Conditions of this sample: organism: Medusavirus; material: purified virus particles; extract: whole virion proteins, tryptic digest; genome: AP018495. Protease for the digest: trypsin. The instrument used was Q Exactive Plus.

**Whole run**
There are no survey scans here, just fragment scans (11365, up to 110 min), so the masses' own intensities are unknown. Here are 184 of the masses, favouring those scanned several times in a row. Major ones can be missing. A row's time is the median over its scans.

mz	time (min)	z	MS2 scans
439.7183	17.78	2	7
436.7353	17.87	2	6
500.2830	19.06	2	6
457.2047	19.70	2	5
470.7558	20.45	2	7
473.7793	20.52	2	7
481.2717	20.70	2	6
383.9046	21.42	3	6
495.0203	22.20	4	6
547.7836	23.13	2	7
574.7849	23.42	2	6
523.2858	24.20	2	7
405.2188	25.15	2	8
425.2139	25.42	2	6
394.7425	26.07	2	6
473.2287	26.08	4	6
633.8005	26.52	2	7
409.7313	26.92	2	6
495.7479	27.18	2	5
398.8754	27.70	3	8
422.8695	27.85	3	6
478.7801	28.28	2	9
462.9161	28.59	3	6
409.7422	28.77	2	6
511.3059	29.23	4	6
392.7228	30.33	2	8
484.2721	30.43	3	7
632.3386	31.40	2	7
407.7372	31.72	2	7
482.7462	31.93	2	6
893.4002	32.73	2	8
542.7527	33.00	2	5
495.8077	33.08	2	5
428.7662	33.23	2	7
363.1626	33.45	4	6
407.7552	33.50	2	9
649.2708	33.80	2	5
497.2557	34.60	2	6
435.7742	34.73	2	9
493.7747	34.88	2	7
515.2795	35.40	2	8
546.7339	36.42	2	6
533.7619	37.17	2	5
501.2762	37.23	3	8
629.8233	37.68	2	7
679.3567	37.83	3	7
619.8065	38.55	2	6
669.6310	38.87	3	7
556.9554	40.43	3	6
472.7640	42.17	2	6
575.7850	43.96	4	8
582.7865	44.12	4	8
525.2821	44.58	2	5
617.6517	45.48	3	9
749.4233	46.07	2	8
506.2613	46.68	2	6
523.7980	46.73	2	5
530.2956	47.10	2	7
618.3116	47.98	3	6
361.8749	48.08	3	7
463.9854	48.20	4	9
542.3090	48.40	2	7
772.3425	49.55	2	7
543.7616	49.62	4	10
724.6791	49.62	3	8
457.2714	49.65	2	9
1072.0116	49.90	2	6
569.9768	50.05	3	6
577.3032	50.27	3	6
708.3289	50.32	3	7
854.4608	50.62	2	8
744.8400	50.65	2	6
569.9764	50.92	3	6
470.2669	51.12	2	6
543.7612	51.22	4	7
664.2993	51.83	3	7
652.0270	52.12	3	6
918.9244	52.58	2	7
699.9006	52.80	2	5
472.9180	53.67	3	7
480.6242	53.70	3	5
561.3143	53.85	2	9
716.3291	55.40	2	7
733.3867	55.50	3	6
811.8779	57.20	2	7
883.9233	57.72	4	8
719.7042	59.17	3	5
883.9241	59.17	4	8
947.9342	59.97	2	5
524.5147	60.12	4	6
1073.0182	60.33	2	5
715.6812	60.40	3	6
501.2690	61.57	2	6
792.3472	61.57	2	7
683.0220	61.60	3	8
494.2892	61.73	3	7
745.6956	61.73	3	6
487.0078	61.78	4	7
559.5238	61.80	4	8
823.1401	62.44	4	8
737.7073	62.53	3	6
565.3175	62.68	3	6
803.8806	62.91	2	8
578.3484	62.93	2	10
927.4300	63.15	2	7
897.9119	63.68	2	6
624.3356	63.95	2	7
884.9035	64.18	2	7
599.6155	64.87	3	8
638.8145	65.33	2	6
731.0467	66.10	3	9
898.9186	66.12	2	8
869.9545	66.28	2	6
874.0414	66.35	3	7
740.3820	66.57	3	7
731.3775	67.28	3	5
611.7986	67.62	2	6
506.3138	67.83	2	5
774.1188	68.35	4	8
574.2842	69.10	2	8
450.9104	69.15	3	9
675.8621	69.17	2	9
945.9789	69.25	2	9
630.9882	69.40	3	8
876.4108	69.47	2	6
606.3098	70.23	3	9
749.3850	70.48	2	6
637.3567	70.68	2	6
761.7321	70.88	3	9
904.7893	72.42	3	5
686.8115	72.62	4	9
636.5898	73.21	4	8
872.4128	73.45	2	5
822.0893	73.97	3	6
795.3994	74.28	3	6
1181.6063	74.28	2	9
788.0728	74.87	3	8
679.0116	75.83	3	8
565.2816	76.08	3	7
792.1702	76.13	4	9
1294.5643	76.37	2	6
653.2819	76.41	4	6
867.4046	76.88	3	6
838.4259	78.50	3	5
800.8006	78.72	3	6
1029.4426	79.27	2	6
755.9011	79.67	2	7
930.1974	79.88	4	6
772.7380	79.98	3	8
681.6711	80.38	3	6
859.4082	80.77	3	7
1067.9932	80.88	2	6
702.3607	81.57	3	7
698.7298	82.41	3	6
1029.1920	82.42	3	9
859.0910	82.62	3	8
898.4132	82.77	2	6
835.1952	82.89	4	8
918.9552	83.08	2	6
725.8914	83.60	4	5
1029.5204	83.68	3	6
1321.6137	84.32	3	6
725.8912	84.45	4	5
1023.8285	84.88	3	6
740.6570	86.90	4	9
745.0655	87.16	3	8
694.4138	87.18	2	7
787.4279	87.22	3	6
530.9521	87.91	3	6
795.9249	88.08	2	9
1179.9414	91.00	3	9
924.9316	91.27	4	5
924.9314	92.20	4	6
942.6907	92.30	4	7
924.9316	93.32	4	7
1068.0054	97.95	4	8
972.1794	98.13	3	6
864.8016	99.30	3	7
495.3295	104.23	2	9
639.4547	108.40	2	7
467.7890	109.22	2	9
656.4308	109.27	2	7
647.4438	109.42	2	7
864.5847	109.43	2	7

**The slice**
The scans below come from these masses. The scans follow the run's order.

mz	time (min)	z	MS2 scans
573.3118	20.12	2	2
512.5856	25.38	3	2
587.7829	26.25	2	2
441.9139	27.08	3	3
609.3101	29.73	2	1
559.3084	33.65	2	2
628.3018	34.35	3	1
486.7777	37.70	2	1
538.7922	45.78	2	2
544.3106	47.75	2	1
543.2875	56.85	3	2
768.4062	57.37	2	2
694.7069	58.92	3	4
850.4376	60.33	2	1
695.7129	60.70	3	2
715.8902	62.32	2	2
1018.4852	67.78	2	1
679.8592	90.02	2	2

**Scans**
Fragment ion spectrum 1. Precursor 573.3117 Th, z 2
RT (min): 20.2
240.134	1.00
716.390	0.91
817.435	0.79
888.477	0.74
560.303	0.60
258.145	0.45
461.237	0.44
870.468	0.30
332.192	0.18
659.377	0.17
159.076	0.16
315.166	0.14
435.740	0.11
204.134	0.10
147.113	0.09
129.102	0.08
Fragment assignments: [(129.102, "y1-18"), (147.113, "y1"), (159.076, "b2"), (204.134, "y2"), (240.134, "b3-18"), (258.145, "b3"), (315.166, "y3-17"), (332.192, "y3"), (435.740, "y9-18^2"), (461.237, "y4"), (560.303, "y5"), (659.377, "y6"), (716.390, "y7"), (817.435, "y8"), (870.468, "y9-18"), (888.477, "y9")]
First choice: GTVATGVVEQGK
Reliability: 99%

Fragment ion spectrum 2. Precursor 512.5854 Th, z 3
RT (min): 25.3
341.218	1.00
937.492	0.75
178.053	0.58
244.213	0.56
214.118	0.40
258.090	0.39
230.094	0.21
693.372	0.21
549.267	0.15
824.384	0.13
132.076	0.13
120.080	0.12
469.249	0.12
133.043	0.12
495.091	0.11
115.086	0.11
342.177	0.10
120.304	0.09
Fragment assignments: [(120.080, "immonium F"), (133.043, "immonium C(cam)"), (214.118, "b2"), (230.094, "internal PC[+57.0215]-28"), (258.090, "internal PC[+57.0215]"), (341.218, "y3"), (342.177, "b3"), (469.249, "y8^2"), (549.267, "y9^2"), (693.372, "y6"), (937.492, "y8")]
First choice: VNQPC[+57.0215]PFSQHPPK
Reliability: 99%

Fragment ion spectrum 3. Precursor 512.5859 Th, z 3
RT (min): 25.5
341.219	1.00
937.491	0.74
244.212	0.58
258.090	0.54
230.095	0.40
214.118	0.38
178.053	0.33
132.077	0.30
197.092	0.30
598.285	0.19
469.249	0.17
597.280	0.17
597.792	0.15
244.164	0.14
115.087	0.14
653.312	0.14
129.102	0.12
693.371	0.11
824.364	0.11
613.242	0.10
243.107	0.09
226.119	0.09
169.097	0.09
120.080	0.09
The same precursor as scan 2 and at about the same time. Recurring here: scan 2's b2, y3, y6, y8 and y8^2.
Fragment assignments: [(120.080, "immonium F"), (129.102, "y1-18"), (197.092, "b2-17"), (214.118, "b2"), (226.119, "internal QP"), (230.095, "internal PC[+57.0215]-28"), (243.107, "internal NQ"), (244.164, "y2"), (258.090, "internal PC[+57.0215]"), (341.219, "y3"), (469.249, "y8^2"), (597.280, "internal PFSQH"), (597.792, "y10^2"), (653.312, "y11-17^2"), (693.371, "y6"), (937.491, "y8")]
First choice: VNQPC[+57.0215]PFSQHPPK
Reliability: 99%

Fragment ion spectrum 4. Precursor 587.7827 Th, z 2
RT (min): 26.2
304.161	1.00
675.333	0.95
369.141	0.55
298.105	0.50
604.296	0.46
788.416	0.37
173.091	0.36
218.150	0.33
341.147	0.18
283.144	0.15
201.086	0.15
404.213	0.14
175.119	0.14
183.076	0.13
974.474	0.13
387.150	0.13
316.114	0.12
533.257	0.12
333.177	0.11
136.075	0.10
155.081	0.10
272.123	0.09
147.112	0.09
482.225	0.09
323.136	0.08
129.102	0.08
Fragment assignments: [(129.102, "y1-18"), (147.112, "y1"), (173.091, "a2"), (183.076, "b2-18"), (201.086, "b2"), (218.150, "y2"), (272.123, "internal AAE"), (298.105, "b3-18"), (316.114, "b3"), (333.177, "y3"), (369.141, "b4-18"), (387.150, "b4"), (404.213, "y4"), (482.225, "b5-18"), (533.257, "y5"), (604.296, "y6"), (675.333, "y7"), (788.416, "y8"), (974.474, "y10")]
First choice: EADALAAEADAK
Reliability: 99%

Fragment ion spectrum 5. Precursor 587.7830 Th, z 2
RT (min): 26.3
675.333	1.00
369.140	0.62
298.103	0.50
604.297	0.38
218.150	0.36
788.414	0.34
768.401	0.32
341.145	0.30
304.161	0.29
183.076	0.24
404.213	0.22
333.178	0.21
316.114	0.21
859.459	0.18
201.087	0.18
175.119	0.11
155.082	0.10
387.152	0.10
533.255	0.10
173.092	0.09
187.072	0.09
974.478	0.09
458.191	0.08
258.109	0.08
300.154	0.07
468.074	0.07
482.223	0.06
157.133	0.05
The same precursor as scan 4 and at about the same time. Shared peaks include that scan's y2, y3, y4, y5, y6, y7, y8 and y10.
Fragment assignments: [(173.092, "a2"), (183.076, "b2-18"), (187.072, "internal AD"), (201.087, "b2"), (218.150, "y2"), (258.109, "internal ADA"), (298.103, "b3-18"), (300.154, "internal DAL"), (316.114, "b3"), (333.178, "y3"), (369.140, "b4-18"), (387.152, "b4"), (404.213, "y4"), (482.223, "b5-18"), (533.255, "y5"), (604.297, "y6"), (675.333, "y7"), (788.414, "y8"), (859.459, "y9"), (974.478, "y10")]
First choice: EADALAAEADAK
Reliability: 99%

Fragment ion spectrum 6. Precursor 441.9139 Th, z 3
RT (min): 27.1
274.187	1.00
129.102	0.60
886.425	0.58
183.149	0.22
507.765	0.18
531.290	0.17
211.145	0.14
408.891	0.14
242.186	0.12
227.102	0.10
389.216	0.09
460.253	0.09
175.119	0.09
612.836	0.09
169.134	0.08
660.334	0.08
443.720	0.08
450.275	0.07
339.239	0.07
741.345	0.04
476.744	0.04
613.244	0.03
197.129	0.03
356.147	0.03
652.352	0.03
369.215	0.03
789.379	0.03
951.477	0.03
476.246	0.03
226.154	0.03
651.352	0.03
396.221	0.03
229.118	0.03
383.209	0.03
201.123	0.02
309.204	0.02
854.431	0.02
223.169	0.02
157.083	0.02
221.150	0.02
Fragment assignments: [(169.134, "a2"), (175.119, "y1"), (197.129, "b2"), (211.145, "b4-17^2"), (226.154, "internal KP"), (227.102, "internal PE"), (242.186, "internal LK"), (274.187, "y2"), (339.239, "internal PLK"), (356.147, "internal PEE"), (389.216, "y3"), (408.891, "y11^3"), (443.720, "y8^2"), (460.253, "y4"), (507.765, "y9^2"), (531.290, "y5"), (612.836, "y11^2"), (613.244, "internal PEEAAD"), (660.334, "y6"), (789.379, "y7"), (886.425, "y8")]
First choice: VPLKPEEAADVR
Reliability: 99%

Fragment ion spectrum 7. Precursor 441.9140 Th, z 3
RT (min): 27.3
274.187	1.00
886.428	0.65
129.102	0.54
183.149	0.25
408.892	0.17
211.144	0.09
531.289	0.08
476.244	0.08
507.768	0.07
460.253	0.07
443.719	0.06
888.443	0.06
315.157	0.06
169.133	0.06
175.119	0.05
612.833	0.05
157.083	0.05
The same precursor as scan 6 and at about the same time. The peaks in common include scan 6's y2, y4, y5, y8, y8^2, y9^2, y11^2 and y11^3.
Fragment assignments: [(169.133, "a2"), (175.119, "y1"), (211.144, "b4-17^2"), (274.187, "y2"), (408.892, "y11^3"), (443.719, "y8^2"), (460.253, "y4"), (507.768, "y9^2"), (531.289, "y5"), (612.833, "y11^2"), (886.428, "y8")]
First choice: VPLKPEEAADVR
Reliability: 99%

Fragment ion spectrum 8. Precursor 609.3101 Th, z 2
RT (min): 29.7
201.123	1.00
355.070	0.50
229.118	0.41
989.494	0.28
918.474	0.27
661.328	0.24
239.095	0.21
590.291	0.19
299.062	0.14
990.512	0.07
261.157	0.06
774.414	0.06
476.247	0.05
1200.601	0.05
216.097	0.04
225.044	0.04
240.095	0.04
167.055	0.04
Fragment assignments: [(201.123, "a2"), (216.097, "internal SQ"), (229.118, "b2"), (261.157, "y2"), (476.247, "y4"), (590.291, "y5"), (661.328, "y6"), (774.414, "y7"), (918.474, "y9"), (989.494, "y10")]
First choice: DIAGSLANSQNK
Reliability: 99%

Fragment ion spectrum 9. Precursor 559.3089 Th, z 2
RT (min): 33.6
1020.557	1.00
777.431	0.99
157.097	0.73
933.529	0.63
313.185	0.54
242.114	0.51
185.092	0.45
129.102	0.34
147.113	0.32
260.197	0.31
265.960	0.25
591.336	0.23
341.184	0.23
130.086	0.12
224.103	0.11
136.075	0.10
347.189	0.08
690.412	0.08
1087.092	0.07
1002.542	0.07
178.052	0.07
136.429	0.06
Fragment assignments: [(129.102, "y1-18"), (130.086, "y1-17"), (147.113, "y1"), (157.097, "a2"), (185.092, "b2"), (224.103, "b3-18"), (242.114, "b3"), (260.197, "y2"), (313.185, "a4"), (341.184, "b4"), (591.336, "y5"), (690.412, "y6"), (777.431, "y7"), (933.529, "y9"), (1002.542, "y10-18"), (1020.557, "y10")]
First choice: PSGVSVTTELK
Reliability: 99%

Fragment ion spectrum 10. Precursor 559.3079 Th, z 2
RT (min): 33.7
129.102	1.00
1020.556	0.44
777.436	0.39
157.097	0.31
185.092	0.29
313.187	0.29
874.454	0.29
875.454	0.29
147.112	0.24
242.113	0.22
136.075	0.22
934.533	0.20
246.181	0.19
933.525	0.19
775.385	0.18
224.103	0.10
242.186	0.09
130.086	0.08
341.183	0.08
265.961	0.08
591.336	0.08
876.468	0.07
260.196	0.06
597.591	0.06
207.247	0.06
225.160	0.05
The same precursor as scan 9 and at about the same time. The peaks in common include scan 9's b3, b4, y1, y2, y5, y7, y9 and y10.
Fragment assignments: [(129.102, "y1-18"), (130.086, "y1-17"), (147.112, "y1"), (157.097, "a2"), (185.092, "b2"), (224.103, "b3-18"), (242.113, "b3"), (242.186, "y2-18"), (260.196, "y2"), (313.187, "a4"), (341.183, "b4"), (591.336, "y5"), (777.436, "y7"), (933.525, "y9"), (934.533, "y9 13C"), (1020.556, "y10")]
First choice: PSGVSVTTELK
Reliability: 99%

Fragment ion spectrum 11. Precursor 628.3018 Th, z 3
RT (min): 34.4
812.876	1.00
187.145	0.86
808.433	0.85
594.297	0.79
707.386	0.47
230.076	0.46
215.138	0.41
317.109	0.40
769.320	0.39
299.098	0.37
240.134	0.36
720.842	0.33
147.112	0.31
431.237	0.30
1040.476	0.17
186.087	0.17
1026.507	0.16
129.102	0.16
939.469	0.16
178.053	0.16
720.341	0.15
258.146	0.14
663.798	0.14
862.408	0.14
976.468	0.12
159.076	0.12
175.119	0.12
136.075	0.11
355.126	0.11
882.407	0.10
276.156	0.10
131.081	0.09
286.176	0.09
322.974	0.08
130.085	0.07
Fragment assignments: [(129.102, "y1-18"), (130.085, "y1-17"), (131.081, "a2"), (136.075, "immonium Y"), (147.112, "y1"), (159.076, "b2"), (240.134, "b3-18"), (258.146, "b3"), (276.156, "y2"), (663.798, "y11^2"), (720.341, "y12^2"), (720.842, "y12^2 13C"), (812.876, "y14^2"), (862.408, "y15^2")]
First choice: GTVGQLDDGREEVSYEK as its M+1 isotope
Reliability: 90%

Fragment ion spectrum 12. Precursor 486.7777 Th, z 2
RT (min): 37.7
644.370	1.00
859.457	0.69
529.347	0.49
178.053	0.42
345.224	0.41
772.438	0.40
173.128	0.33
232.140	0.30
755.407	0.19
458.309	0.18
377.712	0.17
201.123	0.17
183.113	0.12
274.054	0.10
Fragment assignments: [(173.128, "a2"), (183.113, "b2-18"), (201.123, "b2"), (232.140, "y2"), (345.224, "y3"), (377.712, "y7-18^2"), (458.309, "y4"), (529.347, "y5"), (644.370, "y6"), (755.407, "y7-17"), (772.438, "y7"), (859.457, "y8")]
First choice: LSQDALLGR
Reliability: 99%

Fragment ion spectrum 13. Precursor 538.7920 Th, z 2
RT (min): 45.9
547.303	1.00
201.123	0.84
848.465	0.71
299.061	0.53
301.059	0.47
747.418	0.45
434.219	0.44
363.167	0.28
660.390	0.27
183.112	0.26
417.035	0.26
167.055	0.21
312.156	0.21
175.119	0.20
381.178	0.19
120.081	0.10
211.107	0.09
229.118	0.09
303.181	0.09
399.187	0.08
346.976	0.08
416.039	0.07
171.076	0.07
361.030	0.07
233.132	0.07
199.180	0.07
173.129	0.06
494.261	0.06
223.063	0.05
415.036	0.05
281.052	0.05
Fragment assignments: [(175.119, "y1"), (201.123, "a2"), (211.107, "b2-18"), (229.118, "b2"), (303.181, "y2"), (312.156, "b3-18"), (399.187, "b4-18"), (434.219, "y3"), (547.303, "y4"), (660.390, "y5"), (747.418, "y6"), (848.465, "y7")]
First choice: EVTSILMQR
Reliability: 99%

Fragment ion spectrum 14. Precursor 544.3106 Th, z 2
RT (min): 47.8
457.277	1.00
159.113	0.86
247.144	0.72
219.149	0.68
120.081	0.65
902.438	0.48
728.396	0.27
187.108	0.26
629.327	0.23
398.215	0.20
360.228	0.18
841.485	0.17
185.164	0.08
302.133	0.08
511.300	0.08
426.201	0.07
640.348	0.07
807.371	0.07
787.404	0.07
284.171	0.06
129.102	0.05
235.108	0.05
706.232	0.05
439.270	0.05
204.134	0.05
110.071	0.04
Fragment assignments: [(120.081, "immonium F"), (129.102, "y1-18"), (187.108, "y2-17"), (204.134, "y2"), (219.149, "a2"), (247.144, "b2"), (360.228, "b3"), (457.277, "y5"), (629.327, "y7"), (728.396, "b7"), (841.485, "y9")]
First choice: VFIVGDPGVGK
Reliability: 99%

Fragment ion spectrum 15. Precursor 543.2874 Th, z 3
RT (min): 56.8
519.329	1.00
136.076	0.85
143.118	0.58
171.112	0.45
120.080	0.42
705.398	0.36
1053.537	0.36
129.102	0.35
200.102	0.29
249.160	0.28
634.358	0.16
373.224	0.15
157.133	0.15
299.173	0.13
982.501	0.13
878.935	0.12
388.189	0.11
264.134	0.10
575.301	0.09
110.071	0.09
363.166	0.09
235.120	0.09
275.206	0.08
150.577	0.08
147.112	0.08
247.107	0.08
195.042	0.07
Fragment assignments: [(120.080, "immonium F"), (129.102, "y1-18"), (136.076, "immonium Y"), (143.118, "a2"), (147.112, "y1"), (171.112, "b2"), (200.102, "internal AQ"), (275.206, "y2"), (299.173, "b3"), (363.166, "internal AQY"), (373.224, "internal PFK"), (519.329, "y4"), (575.301, "y10-17^2"), (634.358, "y5"), (705.398, "y6"), (982.501, "y8"), (1053.537, "y9")]
First choice: VAQYLANYADPFKK
Reliability: 99%

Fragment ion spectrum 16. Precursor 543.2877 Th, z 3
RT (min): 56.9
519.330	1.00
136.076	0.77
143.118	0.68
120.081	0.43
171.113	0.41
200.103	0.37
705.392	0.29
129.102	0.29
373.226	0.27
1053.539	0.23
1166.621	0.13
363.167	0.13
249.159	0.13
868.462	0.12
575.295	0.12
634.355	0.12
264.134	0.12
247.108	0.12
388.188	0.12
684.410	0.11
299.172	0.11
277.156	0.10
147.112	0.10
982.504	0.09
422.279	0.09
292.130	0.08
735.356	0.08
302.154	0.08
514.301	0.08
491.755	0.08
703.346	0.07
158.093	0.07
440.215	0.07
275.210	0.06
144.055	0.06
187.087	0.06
The same precursor as scan 15 and at about the same time. Recurring here: scan 15's b3, y1, y2, y4, y5, y6, y8 and y9.
Fragment assignments: [(120.081, "immonium F"), (129.102, "y1-18"), (136.076, "immonium Y"), (143.118, "a2"), (147.112, "y1"), (171.113, "b2"), (200.103, "internal AQ"), (249.159, "internal YL-28"), (264.134, "internal QY-28"), (275.210, "y2"), (277.156, "internal YL"), (292.130, "internal QY"), (299.172, "b3"), (363.167, "internal AQY"), (373.226, "internal PFK"), (422.279, "y3"), (491.755, "y8^2"), (519.330, "y4"), (575.295, "y10-17^2"), (634.355, "y5"), (705.392, "y6"), (868.462, "y7"), (982.504, "y8"), (1053.539, "y9"), (1166.621, "y10")]
First choice: VAQYLANYADPFKK
Reliability: 99%

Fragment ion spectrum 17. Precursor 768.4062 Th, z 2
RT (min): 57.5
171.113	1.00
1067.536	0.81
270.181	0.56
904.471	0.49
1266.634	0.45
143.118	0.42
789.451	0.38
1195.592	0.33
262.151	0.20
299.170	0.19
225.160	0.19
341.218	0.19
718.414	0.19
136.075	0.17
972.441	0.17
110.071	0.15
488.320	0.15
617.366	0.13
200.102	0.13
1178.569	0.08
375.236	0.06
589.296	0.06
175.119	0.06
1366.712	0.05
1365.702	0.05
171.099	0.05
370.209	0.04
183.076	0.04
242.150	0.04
Fragment assignments: [(136.075, "immonium Y"), (143.118, "a2"), (171.113, "b2"), (175.119, "y1"), (200.102, "internal AQ"), (262.151, "y2"), (270.181, "b3"), (299.170, "internal VAQ"), (341.218, "b4"), (375.236, "y3"), (488.320, "y4"), (589.296, "y10-18^2"), (617.366, "y5"), (718.414, "y6"), (789.451, "y7"), (904.471, "y8"), (1067.536, "y9"), (1178.569, "y10-17"), (1195.592, "y10"), (1266.634, "y11"), (1365.702, "y12"), (1366.712, "y12 13C")]
First choice: AVVAQYDATELISR
Reliability: 99%

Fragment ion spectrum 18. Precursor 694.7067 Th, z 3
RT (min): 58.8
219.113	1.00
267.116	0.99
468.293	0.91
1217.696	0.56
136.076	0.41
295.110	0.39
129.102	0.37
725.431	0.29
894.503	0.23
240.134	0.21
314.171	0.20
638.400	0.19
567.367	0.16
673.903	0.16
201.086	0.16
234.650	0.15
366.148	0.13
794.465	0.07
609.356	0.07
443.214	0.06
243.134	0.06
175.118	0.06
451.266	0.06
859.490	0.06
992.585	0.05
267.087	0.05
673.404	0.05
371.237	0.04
Fragment assignments: [(136.076, "immonium Y"), (175.118, "y1"), (201.086, "internal AE"), (234.650, "y4^2"), (243.134, "internal EL"), (267.116, "a2"), (295.110, "b2"), (314.171, "internal AEL"), (366.148, "b3"), (371.237, "y3"), (443.214, "internal AELE"), (451.266, "y4-17"), (468.293, "y4"), (567.367, "y5"), (609.356, "y13^2"), (638.400, "y6"), (673.404, "y14^2"), (725.431, "y7"), (794.465, "y16^2"), (894.503, "y18^2"), (992.585, "y10"), (1217.696, "y13")]
First choice: YMAELEKPGAGPLSAVPPVR
Reliability: 99%

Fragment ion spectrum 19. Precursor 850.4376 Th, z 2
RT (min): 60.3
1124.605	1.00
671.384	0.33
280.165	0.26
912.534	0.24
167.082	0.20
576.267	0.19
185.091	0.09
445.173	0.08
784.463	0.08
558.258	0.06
Fragment assignments: [(167.082, "internal PS-18"), (185.091, "internal PS"), (445.173, "b4-18"), (558.258, "b5-18"), (576.267, "b5"), (671.384, "y6"), (784.463, "y7"), (912.534, "y9"), (1124.605, "y11")]
First choice: YDPSLPDGALPSAQLR
Reliability: 90%

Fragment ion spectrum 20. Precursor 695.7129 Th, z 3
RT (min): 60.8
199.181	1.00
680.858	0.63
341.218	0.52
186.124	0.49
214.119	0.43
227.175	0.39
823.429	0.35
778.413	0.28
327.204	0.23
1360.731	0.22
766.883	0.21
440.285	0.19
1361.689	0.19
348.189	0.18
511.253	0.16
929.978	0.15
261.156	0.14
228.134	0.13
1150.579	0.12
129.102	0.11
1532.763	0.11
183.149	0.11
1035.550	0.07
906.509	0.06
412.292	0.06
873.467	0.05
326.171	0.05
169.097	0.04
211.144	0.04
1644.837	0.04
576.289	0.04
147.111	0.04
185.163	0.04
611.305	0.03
Fragment assignments: [(129.102, "y1-18"), (147.111, "y1"), (183.149, "internal PI-28"), (186.124, "internal KG"), (199.181, "a2"), (211.144, "internal PI"), (214.119, "internal NV"), (227.175, "b2"), (228.134, "internal IN"), (261.156, "y2"), (326.171, "internal DPI"), (327.204, "internal INV"), (341.218, "b3"), (348.189, "y3"), (412.292, "a4"), (440.285, "b4"), (511.253, "y4"), (680.858, "y12^2"), (766.883, "y14^2"), (778.413, "y7"), (823.429, "y15^2"), (906.509, "y8"), (929.978, "y17^2"), (1035.550, "y9"), (1150.579, "y10"), (1360.731, "y12"), (1532.763, "y14")]
First choice: IINVIGDPIDEKGPIYSNK
Reliability: 99%

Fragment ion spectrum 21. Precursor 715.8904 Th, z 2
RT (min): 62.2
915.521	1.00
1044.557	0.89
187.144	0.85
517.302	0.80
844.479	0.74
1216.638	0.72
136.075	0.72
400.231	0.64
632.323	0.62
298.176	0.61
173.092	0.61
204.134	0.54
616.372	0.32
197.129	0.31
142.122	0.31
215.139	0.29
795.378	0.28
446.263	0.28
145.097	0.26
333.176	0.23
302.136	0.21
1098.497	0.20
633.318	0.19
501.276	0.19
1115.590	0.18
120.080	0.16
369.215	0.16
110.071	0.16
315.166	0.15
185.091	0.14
Fragment assignments: nothing assigned
First choice: no confident match

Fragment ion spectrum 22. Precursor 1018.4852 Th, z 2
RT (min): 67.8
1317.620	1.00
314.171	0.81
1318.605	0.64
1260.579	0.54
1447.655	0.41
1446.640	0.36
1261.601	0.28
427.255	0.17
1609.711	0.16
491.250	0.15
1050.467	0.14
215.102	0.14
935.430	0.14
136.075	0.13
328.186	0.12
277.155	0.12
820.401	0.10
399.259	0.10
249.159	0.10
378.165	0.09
Fragment assignments: [(136.075, "immonium Y"), (215.102, "b2"), (249.159, "internal LY-28"), (277.155, "internal LY"), (314.171, "b3"), (328.186, "internal DVL"), (399.259, "a4"), (427.255, "b4"), (491.250, "internal DVLY"), (820.401, "y7"), (935.430, "y8"), (1050.467, "y9"), (1260.579, "y11"), (1317.620, "y12"), (1446.640, "y13"), (1447.655, "y13 13C"), (1609.711, "y14")]
First choice: VDVLYEGPLDDEC[+57.0215]ATAIR
Reliability: 99%

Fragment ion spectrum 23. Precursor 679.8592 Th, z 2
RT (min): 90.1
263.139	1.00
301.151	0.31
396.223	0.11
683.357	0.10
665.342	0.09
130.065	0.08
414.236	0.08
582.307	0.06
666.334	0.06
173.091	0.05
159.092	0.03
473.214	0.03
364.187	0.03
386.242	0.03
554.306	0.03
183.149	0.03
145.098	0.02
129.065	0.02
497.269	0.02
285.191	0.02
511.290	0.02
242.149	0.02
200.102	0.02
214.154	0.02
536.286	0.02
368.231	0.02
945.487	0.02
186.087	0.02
Fragment assignments: [(145.098, "a2"), (159.092, "immonium W"), (173.091, "b2"), (186.087, "internal GQ"), (200.102, "internal AQ"), (214.154, "internal QI-28"), (242.149, "internal QI"), (263.139, "y2"), (301.151, "b3"), (364.187, "y3"), (386.242, "a4"), (396.223, "b4-18"), (414.236, "b4"), (473.214, "internal GQWT"), (511.290, "b5"), (582.307, "internal PIGQW"), (945.487, "y8")]
First choice: TAQIPIGQWTPF
Reliability: 99%

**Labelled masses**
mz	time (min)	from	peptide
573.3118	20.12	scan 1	GTVATGVVEQGK
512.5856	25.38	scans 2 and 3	VNQPC[+57.0215]PFSQHPPK
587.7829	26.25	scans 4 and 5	EADALAAEADAK
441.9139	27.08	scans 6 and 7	VPLKPEEAADVR
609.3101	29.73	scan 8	DIAGSLANSQNK
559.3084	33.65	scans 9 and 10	PSGVSVTTELK
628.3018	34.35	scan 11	GTVGQLDDGREEVSYEK as its M+1 isotope
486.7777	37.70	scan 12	LSQDALLGR
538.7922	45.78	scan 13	EVTSILMQR
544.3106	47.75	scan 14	VFIVGDPGVGK
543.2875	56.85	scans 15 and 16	VAQYLANYADPFKK
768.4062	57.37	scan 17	AVVAQYDATELISR
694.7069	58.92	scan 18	YMAELEKPGAGPLSAVPPVR
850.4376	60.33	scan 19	YDPSLPDGALPSAQLR
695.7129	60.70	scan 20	IINVIGDPIDEKGPIYSNK
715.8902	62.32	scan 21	unlabelled
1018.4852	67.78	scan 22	VDVLYEGPLDDEC[+57.0215]ATAIR
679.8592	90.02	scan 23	TAQIPIGQWTPF